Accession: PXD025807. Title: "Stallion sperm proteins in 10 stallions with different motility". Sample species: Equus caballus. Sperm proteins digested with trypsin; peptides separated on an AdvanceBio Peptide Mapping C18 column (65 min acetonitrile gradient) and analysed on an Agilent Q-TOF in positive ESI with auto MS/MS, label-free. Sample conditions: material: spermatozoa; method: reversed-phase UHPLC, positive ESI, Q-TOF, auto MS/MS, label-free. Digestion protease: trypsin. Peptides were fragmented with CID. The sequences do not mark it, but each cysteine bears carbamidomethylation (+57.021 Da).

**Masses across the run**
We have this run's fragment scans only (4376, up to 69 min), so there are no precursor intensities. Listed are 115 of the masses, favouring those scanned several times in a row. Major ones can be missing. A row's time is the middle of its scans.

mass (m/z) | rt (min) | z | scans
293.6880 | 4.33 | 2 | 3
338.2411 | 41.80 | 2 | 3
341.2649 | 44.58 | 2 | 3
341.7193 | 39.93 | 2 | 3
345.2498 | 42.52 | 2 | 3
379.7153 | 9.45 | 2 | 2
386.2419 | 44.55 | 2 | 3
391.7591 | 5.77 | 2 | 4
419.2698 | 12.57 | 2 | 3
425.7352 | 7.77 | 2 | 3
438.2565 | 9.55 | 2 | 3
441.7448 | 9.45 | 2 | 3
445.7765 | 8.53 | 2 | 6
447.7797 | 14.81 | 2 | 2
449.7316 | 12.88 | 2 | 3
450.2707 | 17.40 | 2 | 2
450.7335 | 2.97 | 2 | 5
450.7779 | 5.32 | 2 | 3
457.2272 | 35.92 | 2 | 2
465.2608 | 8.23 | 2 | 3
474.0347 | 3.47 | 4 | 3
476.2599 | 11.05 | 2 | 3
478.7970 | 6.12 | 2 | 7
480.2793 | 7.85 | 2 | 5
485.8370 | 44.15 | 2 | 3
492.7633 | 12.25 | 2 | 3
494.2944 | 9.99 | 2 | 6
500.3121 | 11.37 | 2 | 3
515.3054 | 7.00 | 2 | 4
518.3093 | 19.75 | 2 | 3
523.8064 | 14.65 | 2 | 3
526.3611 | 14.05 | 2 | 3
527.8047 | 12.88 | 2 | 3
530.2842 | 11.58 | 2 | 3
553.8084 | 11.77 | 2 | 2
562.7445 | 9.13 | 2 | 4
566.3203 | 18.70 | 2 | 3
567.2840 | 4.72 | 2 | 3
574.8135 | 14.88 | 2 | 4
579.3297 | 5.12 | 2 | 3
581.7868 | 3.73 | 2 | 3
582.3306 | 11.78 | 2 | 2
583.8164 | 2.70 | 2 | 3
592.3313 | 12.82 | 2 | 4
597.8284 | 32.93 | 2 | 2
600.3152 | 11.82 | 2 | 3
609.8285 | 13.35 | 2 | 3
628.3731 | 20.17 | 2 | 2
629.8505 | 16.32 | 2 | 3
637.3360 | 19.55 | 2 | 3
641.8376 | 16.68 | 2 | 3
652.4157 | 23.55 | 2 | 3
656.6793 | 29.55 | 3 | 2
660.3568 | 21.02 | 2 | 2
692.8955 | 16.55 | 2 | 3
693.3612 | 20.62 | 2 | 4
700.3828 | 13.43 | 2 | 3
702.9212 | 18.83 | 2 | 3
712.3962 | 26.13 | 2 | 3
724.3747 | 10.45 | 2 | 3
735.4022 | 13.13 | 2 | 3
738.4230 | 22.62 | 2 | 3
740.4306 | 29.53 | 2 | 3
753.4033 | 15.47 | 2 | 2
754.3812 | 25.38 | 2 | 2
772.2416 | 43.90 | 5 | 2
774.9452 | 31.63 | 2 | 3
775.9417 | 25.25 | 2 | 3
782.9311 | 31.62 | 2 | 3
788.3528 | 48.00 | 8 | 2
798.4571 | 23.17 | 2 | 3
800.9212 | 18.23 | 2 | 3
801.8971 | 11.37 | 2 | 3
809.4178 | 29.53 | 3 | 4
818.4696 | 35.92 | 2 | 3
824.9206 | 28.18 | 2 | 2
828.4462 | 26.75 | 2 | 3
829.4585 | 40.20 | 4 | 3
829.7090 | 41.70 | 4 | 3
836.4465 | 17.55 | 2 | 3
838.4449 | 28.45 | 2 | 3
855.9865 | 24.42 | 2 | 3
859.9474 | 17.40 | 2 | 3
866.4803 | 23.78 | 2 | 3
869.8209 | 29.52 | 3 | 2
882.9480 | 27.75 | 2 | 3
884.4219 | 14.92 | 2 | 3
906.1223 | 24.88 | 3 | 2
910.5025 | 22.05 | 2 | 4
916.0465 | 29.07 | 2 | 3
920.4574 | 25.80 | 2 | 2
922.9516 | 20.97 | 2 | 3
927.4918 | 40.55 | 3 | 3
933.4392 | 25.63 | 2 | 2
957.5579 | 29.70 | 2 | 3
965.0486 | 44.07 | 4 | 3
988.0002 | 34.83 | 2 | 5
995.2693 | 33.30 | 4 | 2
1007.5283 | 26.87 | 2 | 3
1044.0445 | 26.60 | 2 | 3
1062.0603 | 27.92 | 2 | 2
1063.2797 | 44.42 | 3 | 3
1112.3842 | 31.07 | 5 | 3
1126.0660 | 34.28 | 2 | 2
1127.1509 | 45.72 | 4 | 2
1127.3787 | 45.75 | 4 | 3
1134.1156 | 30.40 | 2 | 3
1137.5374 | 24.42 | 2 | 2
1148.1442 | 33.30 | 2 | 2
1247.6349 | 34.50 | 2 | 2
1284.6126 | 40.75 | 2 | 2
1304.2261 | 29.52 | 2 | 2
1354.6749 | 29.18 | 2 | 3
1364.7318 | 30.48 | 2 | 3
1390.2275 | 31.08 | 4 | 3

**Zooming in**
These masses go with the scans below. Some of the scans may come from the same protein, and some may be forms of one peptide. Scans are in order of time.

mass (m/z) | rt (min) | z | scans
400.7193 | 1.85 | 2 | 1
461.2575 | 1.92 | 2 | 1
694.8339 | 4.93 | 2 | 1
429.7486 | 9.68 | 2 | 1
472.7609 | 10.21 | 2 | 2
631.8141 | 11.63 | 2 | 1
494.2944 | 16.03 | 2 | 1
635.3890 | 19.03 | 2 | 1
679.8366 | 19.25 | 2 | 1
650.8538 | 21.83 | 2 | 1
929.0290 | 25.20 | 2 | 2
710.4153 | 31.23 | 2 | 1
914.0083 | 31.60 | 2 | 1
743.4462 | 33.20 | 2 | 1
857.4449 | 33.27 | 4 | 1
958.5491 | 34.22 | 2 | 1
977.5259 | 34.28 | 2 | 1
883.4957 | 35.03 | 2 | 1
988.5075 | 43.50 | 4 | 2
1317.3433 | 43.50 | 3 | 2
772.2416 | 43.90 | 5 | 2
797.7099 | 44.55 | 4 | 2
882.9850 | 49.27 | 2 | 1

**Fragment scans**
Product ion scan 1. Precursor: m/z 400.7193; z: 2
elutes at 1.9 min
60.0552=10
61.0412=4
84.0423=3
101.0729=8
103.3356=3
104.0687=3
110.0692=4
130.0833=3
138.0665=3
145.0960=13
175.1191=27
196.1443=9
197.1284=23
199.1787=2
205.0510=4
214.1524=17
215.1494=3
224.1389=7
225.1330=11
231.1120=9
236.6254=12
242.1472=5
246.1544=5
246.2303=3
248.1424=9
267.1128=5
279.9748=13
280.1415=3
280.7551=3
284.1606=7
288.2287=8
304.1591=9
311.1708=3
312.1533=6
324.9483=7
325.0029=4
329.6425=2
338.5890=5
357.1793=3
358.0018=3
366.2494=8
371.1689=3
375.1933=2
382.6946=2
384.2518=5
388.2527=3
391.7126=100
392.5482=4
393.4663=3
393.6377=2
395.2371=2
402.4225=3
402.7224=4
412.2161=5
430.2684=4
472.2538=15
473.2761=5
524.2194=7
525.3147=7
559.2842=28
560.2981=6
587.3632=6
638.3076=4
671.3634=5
Candidates, best first:
1. QISPEAR [very strong]
Source protein: ADP/ATP translocase (SLC25A31, F7DPW3)
Labelled peaks: 84.04: imm. E-H2O, 101.07: a1, 175.12: y1, 214.15: a2, 224.14: b2-H2O, 236.63: y4²⁺, 242.15: b2, 246.15: y2, 280.14: y5²⁺, 311.17: b3-H2O, 312.15: b3-NH3, 357.18: y3-H2O, 375.19: y3, 391.71: p-H2O²⁺, 472.25: y4, 559.28: y5

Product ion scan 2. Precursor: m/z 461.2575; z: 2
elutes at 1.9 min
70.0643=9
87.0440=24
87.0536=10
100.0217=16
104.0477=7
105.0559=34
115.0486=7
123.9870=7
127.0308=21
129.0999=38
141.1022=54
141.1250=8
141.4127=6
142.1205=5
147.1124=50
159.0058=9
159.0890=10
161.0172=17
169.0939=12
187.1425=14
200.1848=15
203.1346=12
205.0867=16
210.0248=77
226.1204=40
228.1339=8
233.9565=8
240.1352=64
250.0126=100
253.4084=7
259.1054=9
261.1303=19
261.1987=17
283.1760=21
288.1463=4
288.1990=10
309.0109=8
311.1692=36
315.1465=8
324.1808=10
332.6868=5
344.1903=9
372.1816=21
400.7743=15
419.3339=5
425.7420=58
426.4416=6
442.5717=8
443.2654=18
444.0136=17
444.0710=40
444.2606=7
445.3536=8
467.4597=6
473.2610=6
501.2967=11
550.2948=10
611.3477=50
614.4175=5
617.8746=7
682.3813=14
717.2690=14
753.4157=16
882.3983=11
Candidates, best first:
1. APAAPAAPQK [strong]
Source protein: Golgi associated RAB2 interactor family member 5B (GARIN5B, F7BGV3)
Labelled peaks: 70.06: imm. P, 129.10: y1-H2O, 141.10: a2, 147.11: y1, 169.09: b2, 240.14: b3, 283.18: a4, 311.17: b4, 425.74: y9²⁺, 443.27: y4, 550.29: b7, 611.35: y6, 682.38: y7, 753.42: y8

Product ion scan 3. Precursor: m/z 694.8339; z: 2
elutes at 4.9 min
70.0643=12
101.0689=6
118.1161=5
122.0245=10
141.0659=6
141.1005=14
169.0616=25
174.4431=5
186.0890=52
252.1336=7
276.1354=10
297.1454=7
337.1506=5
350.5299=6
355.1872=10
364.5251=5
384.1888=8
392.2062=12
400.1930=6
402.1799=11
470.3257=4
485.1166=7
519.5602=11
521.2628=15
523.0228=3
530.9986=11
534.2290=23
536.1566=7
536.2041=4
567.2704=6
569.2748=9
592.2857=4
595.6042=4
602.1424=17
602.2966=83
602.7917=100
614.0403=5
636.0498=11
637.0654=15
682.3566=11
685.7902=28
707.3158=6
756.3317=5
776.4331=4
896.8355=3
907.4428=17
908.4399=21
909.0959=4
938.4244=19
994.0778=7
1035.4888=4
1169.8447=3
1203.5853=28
Candidates, best first:
1. GQPAQSLDAEGSTK [very strong]
Source protein: Calcium-binding tyrosine phosphorylation-regulated protein (CABYR, A0A3Q2H8I8)
Labelled peaks: 70.06: imm. P, 169.06: b2-NH3, 186.09: b2, 337.15: b4-NH3, 384.19: int(PAQS), 392.21: y4, 521.26: y5, 569.27: b6, 592.29: y6, 602.30: y12²⁺, 682.36: b7, 707.32: y7, 907.44: y9, 1035.49: y10, 1203.59: y12

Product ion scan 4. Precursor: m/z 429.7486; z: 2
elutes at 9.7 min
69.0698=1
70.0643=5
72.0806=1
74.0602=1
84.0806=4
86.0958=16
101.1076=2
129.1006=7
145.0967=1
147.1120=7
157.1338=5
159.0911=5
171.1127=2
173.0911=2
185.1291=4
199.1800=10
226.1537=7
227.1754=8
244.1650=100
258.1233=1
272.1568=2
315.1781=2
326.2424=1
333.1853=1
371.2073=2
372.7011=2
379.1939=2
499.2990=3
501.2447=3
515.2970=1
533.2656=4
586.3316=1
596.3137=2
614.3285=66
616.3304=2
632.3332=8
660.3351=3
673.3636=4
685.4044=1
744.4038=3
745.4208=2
Candidates, best first:
1. IAWKDPK selected as M+1 [strong]
2. ILVEAEGK [very weak]
Labelled peaks (best match): 70.06: imm. P, 84.08: imm. K-NH3, 86.10: imm. L/I, 101.11: imm. K, 129.10: y1-H2O, 147.11: y1, 157.13: a2, 159.09: imm. W, 185.13: b2, 226.15: y2-H2O, 244.17: y2, 258.12: int(AW), 315.18: int(WK), 371.21: b3, 372.70: y6²⁺, 499.30: b4, 501.24: int(AWKD), 586.33: a5, 596.31: b5-H2O, 614.33: b5, 673.36: y5, 744.40: y6

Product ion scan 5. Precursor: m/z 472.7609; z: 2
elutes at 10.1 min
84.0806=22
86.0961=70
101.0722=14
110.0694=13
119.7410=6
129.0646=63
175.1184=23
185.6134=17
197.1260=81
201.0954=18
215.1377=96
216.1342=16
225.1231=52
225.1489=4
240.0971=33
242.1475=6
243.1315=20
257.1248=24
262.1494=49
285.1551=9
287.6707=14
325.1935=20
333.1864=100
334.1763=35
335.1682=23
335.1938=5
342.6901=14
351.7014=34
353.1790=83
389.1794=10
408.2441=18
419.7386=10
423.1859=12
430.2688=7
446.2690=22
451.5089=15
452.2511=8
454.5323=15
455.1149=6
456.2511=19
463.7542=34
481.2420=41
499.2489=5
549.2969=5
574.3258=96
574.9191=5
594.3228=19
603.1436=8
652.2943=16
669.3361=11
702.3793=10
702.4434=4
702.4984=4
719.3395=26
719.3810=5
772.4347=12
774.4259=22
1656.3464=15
Candidates, best first:
1. ELQQLASR [very strong]
Source protein: Sperm acrosome developmental regulator (TSC22D4, A0A3Q2GUM4)
Labelled peaks: 86.10: imm. L/I, 175.12: y1, 215.14: a2, 225.12: b2-H2O, 242.15: int(LQ), 243.13: b2, 257.12: int(QQ), 262.15: y2, 287.67: y5²⁺, 333.19: y3, 342.69: y6-H2O²⁺, 351.70: y6²⁺, 353.18: b3-H2O, 408.24: y7²⁺, 446.27: y4, 463.75: p-H2O²⁺, 481.24: b4-H2O, 499.25: b4, 574.33: y5, 594.32: b5-H2O, 702.38: y6

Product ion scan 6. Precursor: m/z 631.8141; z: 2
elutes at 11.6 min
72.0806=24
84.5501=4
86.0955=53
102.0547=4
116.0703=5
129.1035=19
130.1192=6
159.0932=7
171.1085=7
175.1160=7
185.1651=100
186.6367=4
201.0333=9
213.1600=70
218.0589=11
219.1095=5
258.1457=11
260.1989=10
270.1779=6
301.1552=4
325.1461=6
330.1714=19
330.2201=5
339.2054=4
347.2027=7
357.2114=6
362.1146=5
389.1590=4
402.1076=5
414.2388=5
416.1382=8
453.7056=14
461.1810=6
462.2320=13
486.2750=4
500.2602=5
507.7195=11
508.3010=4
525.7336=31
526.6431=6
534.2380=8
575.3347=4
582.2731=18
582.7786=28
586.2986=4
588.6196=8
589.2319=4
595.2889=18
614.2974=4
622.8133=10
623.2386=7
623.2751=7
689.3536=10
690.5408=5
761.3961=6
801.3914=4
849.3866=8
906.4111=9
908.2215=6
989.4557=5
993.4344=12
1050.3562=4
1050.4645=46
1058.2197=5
Candidates, best first:
1. VIGSGCNLDTAR [very strong]
Source protein: L-lactate dehydrogenase (LDHAL6B, A0A9L0SXS2)
Labelled peaks: 72.08: imm. V, 86.10: imm. L/I, 175.12: y1, 185.17: a2, 213.16: b2, 218.06: int(GC), 258.15: int(IGS), 270.18: b3, 330.17: y3-NH3, 339.21: b4-H2O, 347.20: y3, 357.21: b4, 362.11: int(GSGC), 414.24: b5, 453.71: y8²⁺, 462.23: y4, 525.73: y10²⁺, 582.27: y11²⁺, 622.81: p-H2O²⁺, 689.35: y6, 801.39: b8, 849.39: y7, 906.41: y8, 993.43: y9, 1050.46: y10

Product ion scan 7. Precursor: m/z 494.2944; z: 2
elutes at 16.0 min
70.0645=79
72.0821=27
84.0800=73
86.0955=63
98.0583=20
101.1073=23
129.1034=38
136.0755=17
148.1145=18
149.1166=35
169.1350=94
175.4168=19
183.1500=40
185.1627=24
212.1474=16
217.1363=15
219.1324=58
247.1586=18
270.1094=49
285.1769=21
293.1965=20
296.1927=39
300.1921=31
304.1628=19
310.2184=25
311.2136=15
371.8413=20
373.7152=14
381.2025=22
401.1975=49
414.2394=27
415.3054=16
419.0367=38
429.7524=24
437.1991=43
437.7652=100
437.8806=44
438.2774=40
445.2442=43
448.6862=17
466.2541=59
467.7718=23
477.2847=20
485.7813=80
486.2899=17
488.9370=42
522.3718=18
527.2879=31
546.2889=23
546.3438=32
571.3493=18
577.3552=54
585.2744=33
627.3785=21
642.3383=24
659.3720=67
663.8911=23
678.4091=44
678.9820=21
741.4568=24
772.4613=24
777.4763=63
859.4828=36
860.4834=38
Candidates, best first:
1. KSILELER [very strong]
Source protein: Spermatogenesis and centriole associated 1 (SPATC1, A0A9L0TIY4)
Labelled peaks: 84.08: imm. K-NH3, 86.10: imm. L/I, 101.11: a1, 304.16: y2, 311.21: b3-H2O, 485.78: p-NH3²⁺, 546.29: y4, 571.35: b5, 642.34: y5-NH3, 659.37: y5, 772.46: y6, 859.48: y7, 860.48: y7 iso1

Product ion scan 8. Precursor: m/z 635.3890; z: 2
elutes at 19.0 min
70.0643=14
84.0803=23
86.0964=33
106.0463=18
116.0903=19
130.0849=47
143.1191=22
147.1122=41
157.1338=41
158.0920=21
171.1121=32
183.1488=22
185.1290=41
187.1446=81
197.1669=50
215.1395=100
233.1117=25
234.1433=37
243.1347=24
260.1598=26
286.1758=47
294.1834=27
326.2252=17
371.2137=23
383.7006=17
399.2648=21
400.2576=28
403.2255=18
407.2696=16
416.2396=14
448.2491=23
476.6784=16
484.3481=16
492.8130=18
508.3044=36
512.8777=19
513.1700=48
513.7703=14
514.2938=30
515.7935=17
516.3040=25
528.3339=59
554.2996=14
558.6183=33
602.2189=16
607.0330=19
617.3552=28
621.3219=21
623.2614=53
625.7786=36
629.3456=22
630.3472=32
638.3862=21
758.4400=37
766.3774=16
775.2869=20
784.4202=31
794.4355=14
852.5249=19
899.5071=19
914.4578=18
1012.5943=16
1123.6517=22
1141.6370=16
Candidates, best first:
1. TLALIKPDAISK [strong]
Source protein: NME/NM23 family member 7 (NME7, A0A9L0TLU8)
Labelled peaks: 70.06: imm. P, 84.08: imm. K-NH3, 86.10: imm. L/I, 130.08: y1-NH3, 147.11: y1, 187.14: a2, 215.14: b2, 234.14: y2, 286.18: b3, 371.21: y7-NH3²⁺, 399.26: b4, 400.26: y4-H2O, 492.81: y9²⁺, 528.33: y10²⁺, 630.35: y6, 758.44: y7, 852.52: b8, 1123.65: b11

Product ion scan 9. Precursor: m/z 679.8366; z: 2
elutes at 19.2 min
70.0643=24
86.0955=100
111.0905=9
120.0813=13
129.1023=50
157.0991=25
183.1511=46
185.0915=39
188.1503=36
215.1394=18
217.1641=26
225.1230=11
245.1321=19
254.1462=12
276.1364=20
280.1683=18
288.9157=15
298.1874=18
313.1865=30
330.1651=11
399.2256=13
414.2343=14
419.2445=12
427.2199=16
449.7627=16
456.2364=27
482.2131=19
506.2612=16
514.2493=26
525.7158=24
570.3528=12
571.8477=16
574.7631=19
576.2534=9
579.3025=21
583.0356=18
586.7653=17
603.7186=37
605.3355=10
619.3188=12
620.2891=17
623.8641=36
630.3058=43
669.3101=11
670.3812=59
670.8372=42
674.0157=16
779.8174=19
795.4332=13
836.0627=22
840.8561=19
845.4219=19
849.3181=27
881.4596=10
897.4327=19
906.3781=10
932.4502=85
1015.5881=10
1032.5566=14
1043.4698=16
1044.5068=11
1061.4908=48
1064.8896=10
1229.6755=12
Candidates, best first:
1. SPLESPEAEMLR [very strong]
Source protein: Sperm acrosome developmental regulator (TSC22D4, A0A3Q2GUM4)
Labelled peaks: 70.06: imm. P, 86.10: imm. L/I, 157.10: a2, 185.09: b2, 280.17: b3-H2O, 330.17: int(LES), 399.23: a4, 419.24: y3, 427.22: b4, 514.25: b5, 619.32: y5, 670.84: p-H2O²⁺, 845.42: y7, 932.45: y8, 1043.47: y9-H2O, 1061.49: y9

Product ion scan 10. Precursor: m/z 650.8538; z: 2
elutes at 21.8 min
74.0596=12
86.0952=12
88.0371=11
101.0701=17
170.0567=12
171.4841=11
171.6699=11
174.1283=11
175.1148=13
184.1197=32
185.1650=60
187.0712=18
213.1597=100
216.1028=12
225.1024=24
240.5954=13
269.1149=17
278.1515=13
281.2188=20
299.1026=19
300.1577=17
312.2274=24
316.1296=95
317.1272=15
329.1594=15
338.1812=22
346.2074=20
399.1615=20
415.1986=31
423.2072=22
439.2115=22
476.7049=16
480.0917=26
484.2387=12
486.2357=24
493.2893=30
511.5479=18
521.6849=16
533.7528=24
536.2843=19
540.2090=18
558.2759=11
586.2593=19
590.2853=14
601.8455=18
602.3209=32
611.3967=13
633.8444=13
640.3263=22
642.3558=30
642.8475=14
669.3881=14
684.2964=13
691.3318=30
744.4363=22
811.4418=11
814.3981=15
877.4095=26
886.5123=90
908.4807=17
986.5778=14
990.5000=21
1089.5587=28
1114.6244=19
Candidates, best first:
1. WEVAALQSQLR [very strong]
Source protein: Cytochrome b-c1 complex subunit 2, mitochondrial (K9K4B9)
Labelled peaks: 86.10: imm. L/I, 101.07: imm. Q, 300.16: int(EVA), 316.13: b2, 415.20: b3, 486.24: b4, 493.29: y9²⁺, 744.44: y6, 886.51: y8, 1114.62: y10

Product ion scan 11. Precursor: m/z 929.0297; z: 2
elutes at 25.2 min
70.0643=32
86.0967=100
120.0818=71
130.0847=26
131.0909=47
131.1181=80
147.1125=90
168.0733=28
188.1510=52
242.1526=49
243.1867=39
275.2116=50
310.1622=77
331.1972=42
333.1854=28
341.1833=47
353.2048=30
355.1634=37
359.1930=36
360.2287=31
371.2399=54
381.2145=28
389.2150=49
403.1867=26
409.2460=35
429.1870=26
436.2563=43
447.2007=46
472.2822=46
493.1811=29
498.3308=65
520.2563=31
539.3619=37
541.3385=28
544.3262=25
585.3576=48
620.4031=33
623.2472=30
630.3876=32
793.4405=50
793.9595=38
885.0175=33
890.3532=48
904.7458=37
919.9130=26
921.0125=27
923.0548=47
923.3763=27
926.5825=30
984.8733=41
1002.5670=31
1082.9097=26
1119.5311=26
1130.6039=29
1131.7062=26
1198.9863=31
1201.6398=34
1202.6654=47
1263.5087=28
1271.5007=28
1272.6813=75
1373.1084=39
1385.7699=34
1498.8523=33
Candidates, best first:
1. SAISLLAAEEEINQLKK [strong]
Source protein: Mitochondria-eating protein (SPATA18, A0A3Q2GWW7)
Labelled peaks: 86.10: imm. L/I, 130.08: y1-NH3, 147.11: y1, 275.21: y2, 331.20: a4, 341.18: b4-H2O, 359.19: b4, 472.28: b5, 585.36: b6, 630.39: y5, 793.44: y14²⁺, 1130.60: y9, 1201.64: y10, 1272.68: y11, 1385.77: y12, 1498.85: y13

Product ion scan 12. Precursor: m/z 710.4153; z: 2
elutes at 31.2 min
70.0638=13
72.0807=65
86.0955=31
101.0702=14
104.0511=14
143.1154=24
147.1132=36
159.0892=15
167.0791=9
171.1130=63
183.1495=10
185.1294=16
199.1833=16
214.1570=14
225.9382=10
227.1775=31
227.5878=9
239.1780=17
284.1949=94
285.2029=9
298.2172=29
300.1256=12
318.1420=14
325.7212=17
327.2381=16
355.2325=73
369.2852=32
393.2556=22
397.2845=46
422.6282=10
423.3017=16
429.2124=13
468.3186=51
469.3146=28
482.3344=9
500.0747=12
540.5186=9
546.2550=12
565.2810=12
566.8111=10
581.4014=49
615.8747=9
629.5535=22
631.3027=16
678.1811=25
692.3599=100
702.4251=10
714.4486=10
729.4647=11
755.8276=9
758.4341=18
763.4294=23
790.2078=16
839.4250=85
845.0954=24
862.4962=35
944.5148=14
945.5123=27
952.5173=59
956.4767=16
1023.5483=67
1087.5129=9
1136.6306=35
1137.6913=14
Candidates, best first:
1. AVLLALFPSDFVK [very strong]
Source protein: Tetratricopeptide repeat domain 39D (TTC39D, F6WXM7)
Labelled peaks: 70.06: imm. P, 72.08: imm. V, 86.10: imm. L/I, 143.12: a2, 147.11: y1, 171.11: b2, 185.13: int(LA), 227.18: int(LL), 284.19: b3, 369.29: a4, 393.26: y3, 397.28: b4, 468.32: b5, 546.26: int(PSDFV), 581.40: b6, 692.36: y6, 839.43: y7, 952.52: y8, 1023.55: y9, 1136.63: y10

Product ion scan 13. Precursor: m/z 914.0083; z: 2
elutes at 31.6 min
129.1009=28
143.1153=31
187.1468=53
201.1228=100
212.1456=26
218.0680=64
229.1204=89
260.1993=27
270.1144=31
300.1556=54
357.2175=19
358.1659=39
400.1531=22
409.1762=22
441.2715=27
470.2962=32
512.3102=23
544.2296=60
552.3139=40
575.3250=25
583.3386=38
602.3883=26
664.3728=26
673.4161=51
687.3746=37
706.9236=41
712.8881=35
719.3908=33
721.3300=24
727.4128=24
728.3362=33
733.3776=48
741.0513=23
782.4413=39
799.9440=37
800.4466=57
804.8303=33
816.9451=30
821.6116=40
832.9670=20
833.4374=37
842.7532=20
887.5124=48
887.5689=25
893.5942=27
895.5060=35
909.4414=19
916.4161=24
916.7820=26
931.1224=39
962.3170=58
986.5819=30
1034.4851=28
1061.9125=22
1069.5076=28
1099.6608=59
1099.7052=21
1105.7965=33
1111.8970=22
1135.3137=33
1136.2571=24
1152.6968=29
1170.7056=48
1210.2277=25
Candidates, best first:
1. DLADELALVDVAVDKLK [very strong]
Source protein: L-lactate dehydrogenase (LDHC, A0A5F5PIH4)
Labelled peaks: 129.10: y1-H2O, 201.12: a2, 229.12: b2, 260.20: y2, 300.16: b3, 544.23: b5, 602.39: y5, 673.42: y6, 706.92: y13²⁺, 728.34: b7, 799.94: y15²⁺, 800.45: y15²⁺ iso1, 887.51: y8, 986.58: y9, 1099.66: y10, 1152.70: y11-H2O, 1170.71: y11

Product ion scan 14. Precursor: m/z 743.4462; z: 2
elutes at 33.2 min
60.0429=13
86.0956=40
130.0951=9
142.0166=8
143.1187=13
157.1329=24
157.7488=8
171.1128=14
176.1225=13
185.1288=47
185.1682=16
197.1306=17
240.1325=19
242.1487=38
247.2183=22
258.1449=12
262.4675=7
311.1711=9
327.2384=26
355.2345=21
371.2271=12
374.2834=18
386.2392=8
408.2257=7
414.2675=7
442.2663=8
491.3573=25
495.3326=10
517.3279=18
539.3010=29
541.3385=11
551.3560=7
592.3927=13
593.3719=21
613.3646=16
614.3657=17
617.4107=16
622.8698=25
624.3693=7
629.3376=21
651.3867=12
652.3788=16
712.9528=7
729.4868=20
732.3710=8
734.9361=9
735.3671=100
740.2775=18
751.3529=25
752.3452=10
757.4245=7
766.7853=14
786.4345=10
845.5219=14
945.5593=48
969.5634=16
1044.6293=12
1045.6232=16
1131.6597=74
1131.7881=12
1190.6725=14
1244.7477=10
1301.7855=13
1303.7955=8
Candidates, best first:
1. AIGLSVTDLVGSILK [very strong]
Source protein: L-lactate dehydrogenase (LDHC, A0A5F5PIH4)
Labelled peaks: 86.10: imm. L/I, 143.12: int(IG-CO), 157.13: a2, 171.11: int(IG), 185.13: b2, 240.13: int(GLS-H2O), 242.15: b3, 258.14: int(GLS), 327.24: a4, 355.23: b4, 371.23: int(IGLS), 442.27: b5, 517.33: y5, 541.34: b6, 614.37: y12-NH3²⁺, 622.87: y12²⁺, 624.37: b7-H2O, 651.39: y13²⁺, 729.49: y7, 734.94: p-NH3²⁺, 945.56: y9, 969.56: b10, 1044.63: y10, 1131.66: y11, 1244.75: y12

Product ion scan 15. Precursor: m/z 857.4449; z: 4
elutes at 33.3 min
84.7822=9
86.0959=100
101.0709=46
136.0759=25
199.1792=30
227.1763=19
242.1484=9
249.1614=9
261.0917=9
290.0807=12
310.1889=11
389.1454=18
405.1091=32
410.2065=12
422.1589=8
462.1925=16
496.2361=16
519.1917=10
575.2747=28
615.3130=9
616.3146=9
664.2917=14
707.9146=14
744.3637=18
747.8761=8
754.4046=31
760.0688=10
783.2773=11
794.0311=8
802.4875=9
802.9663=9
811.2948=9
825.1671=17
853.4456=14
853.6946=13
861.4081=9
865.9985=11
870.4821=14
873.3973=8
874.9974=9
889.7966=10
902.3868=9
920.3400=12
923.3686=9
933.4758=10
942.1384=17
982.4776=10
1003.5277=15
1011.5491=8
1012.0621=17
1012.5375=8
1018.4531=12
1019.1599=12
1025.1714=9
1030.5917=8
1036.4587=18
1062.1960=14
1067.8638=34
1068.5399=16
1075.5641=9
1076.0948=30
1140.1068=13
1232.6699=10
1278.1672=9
Candidates, best first:
1. ILQMEEEYIQQLCEDIIHLKPDVVITEK [strong]
Source protein: T-complex protein 1 subunit gamma (CCT3, F6V3D5)
Labelled peaks: 86.10: imm. L/I, 101.07: imm. Q, 136.08: imm. Y, 199.18: a2, 227.18: b2, 389.15: int(QME), 615.31: b5, 744.36: b6, 760.07: y19³⁺, 866.00: y15-H2O²⁺, 873.40: b7, 875.00: y15²⁺, 1011.55: y17²⁺, 1018.45: b8-H2O, 1036.46: b8, 1075.56: y18²⁺

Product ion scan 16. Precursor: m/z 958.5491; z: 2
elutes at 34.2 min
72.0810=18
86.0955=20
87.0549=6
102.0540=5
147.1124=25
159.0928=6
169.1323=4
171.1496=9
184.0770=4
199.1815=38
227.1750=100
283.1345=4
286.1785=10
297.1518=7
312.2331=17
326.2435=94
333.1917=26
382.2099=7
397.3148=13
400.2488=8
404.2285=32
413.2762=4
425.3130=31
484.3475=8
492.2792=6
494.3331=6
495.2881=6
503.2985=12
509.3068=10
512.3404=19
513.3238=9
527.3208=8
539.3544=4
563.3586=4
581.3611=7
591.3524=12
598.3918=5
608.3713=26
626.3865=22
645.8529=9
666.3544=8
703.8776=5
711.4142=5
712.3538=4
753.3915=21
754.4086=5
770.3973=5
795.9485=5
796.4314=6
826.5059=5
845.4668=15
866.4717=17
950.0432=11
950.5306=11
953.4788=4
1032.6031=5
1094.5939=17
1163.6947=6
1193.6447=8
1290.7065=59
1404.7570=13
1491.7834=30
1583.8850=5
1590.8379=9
Candidates, best first:
1. LIVVSNPVDILSYVAWK [very strong]
Source protein: L-lactate dehydrogenase (LDHAL6B, A0A9L0SXS2)
Labelled peaks: 72.08: imm. V, 86.10: imm. L/I, 87.05: imm. N, 147.11: y1, 159.09: imm. W, 199.18: a2, 227.18: b2, 326.24: b3, 333.19: y2, 397.31: a4, 404.23: y3, 425.31: b4, 484.35: a5, 494.33: b5-H2O, 503.30: y4, 512.34: b5, 598.39: a6, 608.37: b6-H2O, 626.39: b6, 645.85: y11²⁺, 666.35: y5, 753.39: y6, 845.47: y15²⁺, 866.47: y7, 950.04: p-NH3²⁺, 1032.60: b10-H2O, 1094.59: y9, 1163.69: b11, 1193.64: y10, 1290.71: y11, 1404.76: y12, 1491.78: y13, 1583.89: b15, 1590.84: y14

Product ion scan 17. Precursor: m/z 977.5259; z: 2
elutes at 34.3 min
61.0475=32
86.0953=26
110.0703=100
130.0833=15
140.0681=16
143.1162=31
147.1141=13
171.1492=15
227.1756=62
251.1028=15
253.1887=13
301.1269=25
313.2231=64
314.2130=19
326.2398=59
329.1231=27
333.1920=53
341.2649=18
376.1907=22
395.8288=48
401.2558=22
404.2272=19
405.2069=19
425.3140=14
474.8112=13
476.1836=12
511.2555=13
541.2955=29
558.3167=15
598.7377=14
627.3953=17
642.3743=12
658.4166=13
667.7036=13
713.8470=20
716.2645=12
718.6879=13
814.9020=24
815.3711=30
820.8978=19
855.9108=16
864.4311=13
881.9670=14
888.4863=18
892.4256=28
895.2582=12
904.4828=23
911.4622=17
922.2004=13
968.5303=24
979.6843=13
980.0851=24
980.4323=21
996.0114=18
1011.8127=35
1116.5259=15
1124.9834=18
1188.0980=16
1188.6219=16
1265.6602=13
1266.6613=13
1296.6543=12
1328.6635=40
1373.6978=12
Candidates, best first:
1. LIVVSNPVDILSYVAWK + a potassium ion in place of a proton (+37.956 Da) (site open) [weak]
Source protein: L-lactate dehydrogenase (LDHAL6B, A0A9L0SXS2), if the peptide is right
Labelled peaks: 86.10: imm. L/I, 147.11: y1, 227.18: b2, 326.24: b3, 333.19: y2, 404.23: y3, 425.31: b4, 814.90: y14²⁺, 864.43: y15²⁺, 968.53: p-H2O²⁺, 1328.66: y11

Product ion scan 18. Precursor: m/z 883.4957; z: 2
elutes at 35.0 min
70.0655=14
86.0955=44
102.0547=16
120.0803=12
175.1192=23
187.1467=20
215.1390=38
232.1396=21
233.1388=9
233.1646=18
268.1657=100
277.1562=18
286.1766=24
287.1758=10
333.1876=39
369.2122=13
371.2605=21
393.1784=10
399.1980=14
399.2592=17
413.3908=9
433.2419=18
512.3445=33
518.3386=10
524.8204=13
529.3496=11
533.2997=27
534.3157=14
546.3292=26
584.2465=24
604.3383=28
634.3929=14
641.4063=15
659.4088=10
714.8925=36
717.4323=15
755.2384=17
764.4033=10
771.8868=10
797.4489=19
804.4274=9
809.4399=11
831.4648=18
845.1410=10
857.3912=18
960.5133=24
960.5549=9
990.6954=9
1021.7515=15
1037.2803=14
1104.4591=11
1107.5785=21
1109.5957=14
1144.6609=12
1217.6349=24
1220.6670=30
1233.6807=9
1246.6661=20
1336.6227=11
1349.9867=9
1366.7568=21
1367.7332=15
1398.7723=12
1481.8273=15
Candidates, best first:
1. LTAIFLFENLASLTGR [very strong]
Source protein: Maestro heat like repeat family member 2B (MROH2B, F7AX38)
Labelled peaks: 86.10: imm. L/I, 102.05: imm. E, 120.08: imm. F, 175.12: y1, 187.15: a2, 215.14: b2, 232.14: y2, 268.17: b3-H2O, 286.18: b3, 333.19: y3, 399.26: b4, 433.24: int(TAIF), 533.30: y5, 546.33: b5, 604.34: y6, 641.41: b6-H2O, 659.41: b6, 717.43: y7, 831.46: y8, 960.51: y9, 1107.58: y10, 1220.67: y11, 1233.68: b11, 1367.73: y12

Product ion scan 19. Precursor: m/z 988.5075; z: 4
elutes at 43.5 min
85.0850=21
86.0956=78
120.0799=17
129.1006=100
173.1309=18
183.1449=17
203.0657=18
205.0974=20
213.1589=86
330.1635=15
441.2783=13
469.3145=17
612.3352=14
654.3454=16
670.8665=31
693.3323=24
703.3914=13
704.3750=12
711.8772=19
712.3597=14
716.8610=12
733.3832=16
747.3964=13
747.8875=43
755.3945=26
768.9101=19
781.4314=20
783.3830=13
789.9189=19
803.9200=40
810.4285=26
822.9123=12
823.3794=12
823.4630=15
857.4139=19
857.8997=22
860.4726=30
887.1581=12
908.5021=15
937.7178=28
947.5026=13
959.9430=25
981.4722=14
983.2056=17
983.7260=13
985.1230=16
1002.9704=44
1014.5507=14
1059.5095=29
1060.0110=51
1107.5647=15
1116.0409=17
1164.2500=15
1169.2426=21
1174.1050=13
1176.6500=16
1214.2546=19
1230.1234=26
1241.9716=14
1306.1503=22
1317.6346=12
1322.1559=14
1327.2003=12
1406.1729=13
Candidates, best first:
1. VLVETVHPSMLTDALLLLSCLSQLAHDDGKPMFIW selected as M+1 [moderate]
Source protein: Spermatogenesis and centriole associated 1 (SPATC1, A0A9L0TIY4), if the peptide is right
Labelled peaks: 86.10: imm. L/I, 120.08: imm. F, 205.10: y1, 213.16: b2, 330.16: int(VET), 441.28: b4, 654.35: b12²⁺, 693.33: y5, 711.88: b13²⁺, 747.40: b14²⁺, 803.92: b15²⁺, 860.47: b16²⁺, 1002.97: y17²⁺, 1059.51: y18²⁺, 1060.01: y18²⁺ iso1, 1116.04: y19²⁺, 1322.16: y23²⁺

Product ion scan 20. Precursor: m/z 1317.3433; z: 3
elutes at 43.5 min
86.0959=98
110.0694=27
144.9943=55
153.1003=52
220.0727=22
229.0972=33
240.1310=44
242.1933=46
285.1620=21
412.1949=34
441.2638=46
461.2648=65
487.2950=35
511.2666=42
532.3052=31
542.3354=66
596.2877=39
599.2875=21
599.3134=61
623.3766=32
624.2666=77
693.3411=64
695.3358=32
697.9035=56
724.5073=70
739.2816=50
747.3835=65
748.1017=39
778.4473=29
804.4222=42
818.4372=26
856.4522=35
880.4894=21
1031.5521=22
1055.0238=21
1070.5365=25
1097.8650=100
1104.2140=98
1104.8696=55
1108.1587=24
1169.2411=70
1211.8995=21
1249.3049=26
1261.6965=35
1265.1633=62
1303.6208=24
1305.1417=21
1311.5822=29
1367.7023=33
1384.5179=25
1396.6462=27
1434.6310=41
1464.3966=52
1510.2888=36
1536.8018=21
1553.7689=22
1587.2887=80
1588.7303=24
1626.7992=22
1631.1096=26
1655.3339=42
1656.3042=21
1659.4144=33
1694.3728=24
Candidates, best first:
1. VLVETVHPSMLTDALLLLSCLSQLAHDDGKPMFIW [weak]
Source protein: Spermatogenesis and centriole associated 1 (SPATC1, A0A9L0TIY4), if the peptide is right
Labelled peaks: 86.10: imm. L/I, 110.07: imm. H, 441.26: b4, 596.29: y4, 623.38: b6-H2O, 693.34: y5, 747.38: b14²⁺, 778.45: b7, 804.42: y6-NH3, 1536.80: b28²⁺, 1626.80: y14-H2O, 1655.33: y29²⁺

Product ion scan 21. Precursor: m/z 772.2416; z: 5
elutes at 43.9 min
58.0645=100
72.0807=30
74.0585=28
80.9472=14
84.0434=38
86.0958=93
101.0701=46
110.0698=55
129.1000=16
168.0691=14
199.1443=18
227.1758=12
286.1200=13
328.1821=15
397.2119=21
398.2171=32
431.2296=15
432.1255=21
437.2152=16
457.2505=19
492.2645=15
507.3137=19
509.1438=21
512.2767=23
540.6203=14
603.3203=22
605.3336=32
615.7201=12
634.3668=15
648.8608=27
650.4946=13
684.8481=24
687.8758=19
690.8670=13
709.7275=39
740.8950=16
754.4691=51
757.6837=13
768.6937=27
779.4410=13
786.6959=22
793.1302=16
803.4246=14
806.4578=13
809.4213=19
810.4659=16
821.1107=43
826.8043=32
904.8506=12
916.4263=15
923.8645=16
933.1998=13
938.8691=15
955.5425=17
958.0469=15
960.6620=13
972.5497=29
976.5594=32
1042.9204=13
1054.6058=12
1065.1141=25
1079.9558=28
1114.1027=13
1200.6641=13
Candidates, best first:
1. TPISDRTLLLGVLHVLDALLVHIEGHLQSLATQQR [weak]
Source protein: Transmembrane protein 89 (A0A9L0SYS4), if the peptide is right
Labelled peaks: 72.08: imm. V, 74.06: a1, 84.04: imm. E-H2O, 86.10: imm. L/I, 101.07: imm. Q, 110.07: imm. H, 328.18: int(VLD), 431.23: y3, 457.25: y8-H2O²⁺, 603.32: y5, 740.90: y13²⁺, 793.13: b22³⁺, 803.42: y7, 809.42: y14²⁺, 826.80: y22³⁺, 958.05: b18²⁺

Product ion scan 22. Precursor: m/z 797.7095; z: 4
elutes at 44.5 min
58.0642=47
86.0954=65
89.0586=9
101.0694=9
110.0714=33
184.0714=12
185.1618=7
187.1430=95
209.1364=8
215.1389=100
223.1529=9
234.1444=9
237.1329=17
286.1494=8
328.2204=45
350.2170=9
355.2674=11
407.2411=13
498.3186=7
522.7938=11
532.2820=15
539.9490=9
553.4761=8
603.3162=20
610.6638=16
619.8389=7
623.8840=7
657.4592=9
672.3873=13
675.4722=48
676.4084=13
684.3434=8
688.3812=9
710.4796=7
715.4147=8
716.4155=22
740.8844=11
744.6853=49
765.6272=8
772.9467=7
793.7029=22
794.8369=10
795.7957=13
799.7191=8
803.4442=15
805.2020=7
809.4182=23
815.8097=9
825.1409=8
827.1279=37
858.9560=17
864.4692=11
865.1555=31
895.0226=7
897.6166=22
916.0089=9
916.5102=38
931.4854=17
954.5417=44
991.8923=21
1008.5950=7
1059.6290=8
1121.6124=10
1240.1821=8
Candidates, best first:
1. TLLLGVLHVLDALLVHIEGHLQSLATQQR [strong]
Source protein: Transmembrane protein 89 (A0A9L0SYS4)
Labelled peaks: 86.10: imm. L/I, 101.07: imm. Q, 110.07: imm. H, 187.14: a2, 209.14: int(HV-CO), 215.14: b2, 237.13: int(HV), 286.15: y2-NH3, 328.22: b3, 350.22: int(VLH), 498.32: b5, 522.79: y9²⁺, 532.28: y4, 539.95: y14³⁺, 603.32: y5, 610.66: y16³⁺, 619.84: y11²⁺, 684.34: y12²⁺, 710.48: b7, 715.41: b20³⁺, 716.42: y6, 740.88: y13²⁺, 795.80: b22³⁺, 803.44: y7, 809.42: y14²⁺, 858.96: y15²⁺, 864.47: y23³⁺, 916.51: y25³⁺, 931.49: y8, 991.89: y27³⁺, 1121.61: y20²⁺

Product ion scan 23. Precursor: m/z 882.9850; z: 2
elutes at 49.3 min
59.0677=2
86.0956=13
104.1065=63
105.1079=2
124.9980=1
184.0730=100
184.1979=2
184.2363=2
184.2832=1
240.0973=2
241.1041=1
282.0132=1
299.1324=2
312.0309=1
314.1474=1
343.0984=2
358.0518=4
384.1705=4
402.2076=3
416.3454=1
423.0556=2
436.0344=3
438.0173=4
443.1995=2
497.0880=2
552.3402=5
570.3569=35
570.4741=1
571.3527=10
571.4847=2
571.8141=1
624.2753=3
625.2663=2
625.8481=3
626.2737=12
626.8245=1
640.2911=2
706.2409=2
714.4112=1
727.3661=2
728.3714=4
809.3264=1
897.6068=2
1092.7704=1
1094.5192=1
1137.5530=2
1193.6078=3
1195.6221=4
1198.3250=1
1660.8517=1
Candidates, best first: no reliable match

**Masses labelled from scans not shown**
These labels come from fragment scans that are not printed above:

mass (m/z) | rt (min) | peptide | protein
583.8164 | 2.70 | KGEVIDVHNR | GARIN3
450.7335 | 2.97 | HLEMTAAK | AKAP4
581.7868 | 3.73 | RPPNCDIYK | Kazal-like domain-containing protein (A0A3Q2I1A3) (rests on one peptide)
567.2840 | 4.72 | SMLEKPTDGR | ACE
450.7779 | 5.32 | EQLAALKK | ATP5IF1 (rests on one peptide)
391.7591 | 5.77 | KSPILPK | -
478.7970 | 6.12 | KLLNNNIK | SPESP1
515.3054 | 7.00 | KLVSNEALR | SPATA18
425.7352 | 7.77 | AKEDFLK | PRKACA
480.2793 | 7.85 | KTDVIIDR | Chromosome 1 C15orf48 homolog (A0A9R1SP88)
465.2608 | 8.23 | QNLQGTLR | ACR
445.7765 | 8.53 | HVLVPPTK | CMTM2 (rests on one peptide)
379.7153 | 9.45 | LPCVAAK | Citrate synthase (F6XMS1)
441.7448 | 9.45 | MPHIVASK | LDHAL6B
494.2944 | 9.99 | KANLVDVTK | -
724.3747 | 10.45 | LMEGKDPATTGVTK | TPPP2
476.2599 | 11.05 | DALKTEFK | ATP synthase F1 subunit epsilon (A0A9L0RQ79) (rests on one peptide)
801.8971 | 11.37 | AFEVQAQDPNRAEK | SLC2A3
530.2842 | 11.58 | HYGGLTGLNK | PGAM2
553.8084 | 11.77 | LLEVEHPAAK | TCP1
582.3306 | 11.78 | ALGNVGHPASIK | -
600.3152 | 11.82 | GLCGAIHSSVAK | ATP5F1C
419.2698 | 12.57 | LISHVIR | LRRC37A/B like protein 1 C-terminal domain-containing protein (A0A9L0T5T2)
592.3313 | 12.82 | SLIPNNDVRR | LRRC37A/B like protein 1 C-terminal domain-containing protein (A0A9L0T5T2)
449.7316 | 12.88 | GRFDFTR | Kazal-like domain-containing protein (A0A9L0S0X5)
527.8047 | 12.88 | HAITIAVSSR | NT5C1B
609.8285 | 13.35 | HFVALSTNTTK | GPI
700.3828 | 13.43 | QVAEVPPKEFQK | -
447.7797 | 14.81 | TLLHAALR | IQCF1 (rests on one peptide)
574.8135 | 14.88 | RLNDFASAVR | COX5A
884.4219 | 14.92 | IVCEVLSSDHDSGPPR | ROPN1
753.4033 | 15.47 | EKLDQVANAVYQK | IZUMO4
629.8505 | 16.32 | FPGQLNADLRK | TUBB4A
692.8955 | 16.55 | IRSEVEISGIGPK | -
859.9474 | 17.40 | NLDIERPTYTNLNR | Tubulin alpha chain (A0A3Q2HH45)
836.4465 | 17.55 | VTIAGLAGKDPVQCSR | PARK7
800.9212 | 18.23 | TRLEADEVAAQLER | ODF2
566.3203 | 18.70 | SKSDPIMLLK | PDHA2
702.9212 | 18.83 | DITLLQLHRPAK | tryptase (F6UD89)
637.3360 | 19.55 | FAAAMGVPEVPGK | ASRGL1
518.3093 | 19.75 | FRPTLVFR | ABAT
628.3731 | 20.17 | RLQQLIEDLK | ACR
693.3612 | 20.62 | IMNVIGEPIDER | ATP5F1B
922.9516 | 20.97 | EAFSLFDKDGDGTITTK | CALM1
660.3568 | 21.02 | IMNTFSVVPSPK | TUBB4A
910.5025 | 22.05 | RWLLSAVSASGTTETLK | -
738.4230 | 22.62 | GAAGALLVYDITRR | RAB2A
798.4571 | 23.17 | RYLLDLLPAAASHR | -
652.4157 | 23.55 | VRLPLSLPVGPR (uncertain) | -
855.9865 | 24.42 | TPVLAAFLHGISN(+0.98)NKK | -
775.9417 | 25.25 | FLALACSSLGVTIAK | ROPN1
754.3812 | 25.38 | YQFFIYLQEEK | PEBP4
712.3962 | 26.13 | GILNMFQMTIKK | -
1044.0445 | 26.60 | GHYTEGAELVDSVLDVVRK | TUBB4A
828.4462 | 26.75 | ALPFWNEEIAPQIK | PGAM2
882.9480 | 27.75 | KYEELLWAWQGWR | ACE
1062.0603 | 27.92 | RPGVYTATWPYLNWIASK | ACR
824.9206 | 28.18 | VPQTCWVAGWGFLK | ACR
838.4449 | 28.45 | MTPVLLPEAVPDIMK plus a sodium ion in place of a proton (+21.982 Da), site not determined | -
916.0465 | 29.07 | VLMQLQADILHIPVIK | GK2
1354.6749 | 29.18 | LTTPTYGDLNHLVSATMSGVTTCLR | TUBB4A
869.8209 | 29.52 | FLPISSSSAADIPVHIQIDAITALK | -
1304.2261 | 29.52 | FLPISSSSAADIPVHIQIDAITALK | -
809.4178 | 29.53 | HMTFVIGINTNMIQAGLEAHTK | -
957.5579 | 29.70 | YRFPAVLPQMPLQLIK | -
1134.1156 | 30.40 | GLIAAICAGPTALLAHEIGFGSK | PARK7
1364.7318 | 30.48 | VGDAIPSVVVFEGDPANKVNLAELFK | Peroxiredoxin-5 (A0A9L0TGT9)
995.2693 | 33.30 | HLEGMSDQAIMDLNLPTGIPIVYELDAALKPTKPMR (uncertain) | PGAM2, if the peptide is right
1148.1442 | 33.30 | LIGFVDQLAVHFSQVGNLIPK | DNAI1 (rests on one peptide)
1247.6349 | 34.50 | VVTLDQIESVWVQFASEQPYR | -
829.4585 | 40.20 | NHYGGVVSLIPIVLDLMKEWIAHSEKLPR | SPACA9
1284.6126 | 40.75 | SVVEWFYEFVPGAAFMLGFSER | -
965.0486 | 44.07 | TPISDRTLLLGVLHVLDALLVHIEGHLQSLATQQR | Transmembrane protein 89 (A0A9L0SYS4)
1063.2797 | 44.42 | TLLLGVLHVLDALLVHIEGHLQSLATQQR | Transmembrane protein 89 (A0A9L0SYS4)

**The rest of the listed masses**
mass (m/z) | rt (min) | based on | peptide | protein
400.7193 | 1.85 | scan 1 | QISPEAR | SLC25A31
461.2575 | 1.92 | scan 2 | APAAPAAPQK | GARIN5B
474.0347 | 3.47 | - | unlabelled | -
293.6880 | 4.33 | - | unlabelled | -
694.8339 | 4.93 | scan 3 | GQPAQSLDAEGSTK | CABYR
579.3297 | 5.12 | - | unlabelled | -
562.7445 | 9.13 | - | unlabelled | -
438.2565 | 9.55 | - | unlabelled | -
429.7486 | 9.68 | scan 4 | IAWKDPK selected as M+1 | -
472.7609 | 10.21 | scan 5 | ELQQLASR | TSC22D4
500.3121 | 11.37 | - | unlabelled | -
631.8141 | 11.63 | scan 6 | VIGSGCNLDTAR | LDHAL6B
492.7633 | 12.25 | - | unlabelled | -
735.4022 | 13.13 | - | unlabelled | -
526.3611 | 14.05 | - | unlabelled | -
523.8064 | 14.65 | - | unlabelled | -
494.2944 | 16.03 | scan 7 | KSILELER | SPATC1
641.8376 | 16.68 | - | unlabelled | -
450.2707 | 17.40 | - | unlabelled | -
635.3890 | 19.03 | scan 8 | TLALIKPDAISK | NME7
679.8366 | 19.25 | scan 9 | SPLESPEAEMLR | TSC22D4
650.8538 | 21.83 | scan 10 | WEVAALQSQLR | Cytochrome b-c1 complex subunit 2, mitochondrial (K9K4B9)
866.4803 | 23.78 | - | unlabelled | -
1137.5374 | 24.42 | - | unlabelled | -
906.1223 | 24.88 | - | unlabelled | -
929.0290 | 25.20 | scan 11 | SAISLLAAEEEINQLKK | SPATA18
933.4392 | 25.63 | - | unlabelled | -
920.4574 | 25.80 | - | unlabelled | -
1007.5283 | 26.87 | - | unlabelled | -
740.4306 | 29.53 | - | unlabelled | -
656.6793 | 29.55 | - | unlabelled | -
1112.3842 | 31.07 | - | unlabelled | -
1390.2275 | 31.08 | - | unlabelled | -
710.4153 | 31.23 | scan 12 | AVLLALFPSDFVK | TTC39D
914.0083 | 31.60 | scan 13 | DLADELALVDVAVDKLK | LDHC
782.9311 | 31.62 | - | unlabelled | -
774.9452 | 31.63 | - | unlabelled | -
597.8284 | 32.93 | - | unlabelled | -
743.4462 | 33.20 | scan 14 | AIGLSVTDLVGSILK | LDHC
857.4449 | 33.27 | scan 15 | ILQMEEEYIQQLCEDIIHLKPDVVITEK | CCT3
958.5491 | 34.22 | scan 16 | LIVVSNPVDILSYVAWK | LDHAL6B
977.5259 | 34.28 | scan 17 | LIVVSNPVDILSYVAWK, carrying a potassium ion in place of a proton (+37.956 Da) at an undetermined site (only a guess) | LDHAL6B, if the peptide is right
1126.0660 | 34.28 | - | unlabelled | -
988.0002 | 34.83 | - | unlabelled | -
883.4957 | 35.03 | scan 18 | LTAIFLFENLASLTGR | MROH2B
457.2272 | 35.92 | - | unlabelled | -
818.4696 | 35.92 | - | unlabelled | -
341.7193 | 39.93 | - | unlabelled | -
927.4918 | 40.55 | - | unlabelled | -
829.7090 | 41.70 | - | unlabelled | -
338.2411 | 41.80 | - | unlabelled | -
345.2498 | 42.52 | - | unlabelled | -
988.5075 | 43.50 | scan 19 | VLVETVHPSMLTDALLLLSCLSQLAHDDGKPMFIW selected as M+1 (uncertain) | SPATC1, if the peptide is right
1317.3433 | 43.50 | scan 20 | VLVETVHPSMLTDALLLLSCLSQLAHDDGKPMFIW (uncertain) | SPATC1, if the peptide is right
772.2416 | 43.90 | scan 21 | TPISDRTLLLGVLHVLDALLVHIEGHLQSLATQQR (uncertain) | Transmembrane protein 89 (A0A9L0SYS4), if the peptide is right
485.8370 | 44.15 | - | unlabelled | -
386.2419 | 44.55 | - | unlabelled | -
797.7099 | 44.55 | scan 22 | TLLLGVLHVLDALLVHIEGHLQSLATQQR | Transmembrane protein 89 (A0A9L0SYS4)
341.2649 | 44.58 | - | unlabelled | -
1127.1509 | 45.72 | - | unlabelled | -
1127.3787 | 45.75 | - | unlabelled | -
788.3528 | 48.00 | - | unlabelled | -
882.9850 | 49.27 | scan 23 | unlabelled | -

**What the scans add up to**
- Scans 5 and 9: 2 peptides of Sperm acrosome developmental regulator (TSC22D4, A0A3Q2GUM4). These scans cover residues 142-153 and 165-172 of its 204 residues.
- Scans 6 and 16: 2 peptides of L-lactate dehydrogenase (LDHAL6B, A0A9L0SXS2). These scans cover residues 174-190 and 199-210 of its 351 residues. Scan 17 may belong here too.
- Scans 13 and 14: 2 peptides of L-lactate dehydrogenase (LDHC, A0A5F5PIH4). These scans cover residues 43-59 and 251-265 of its 332 residues.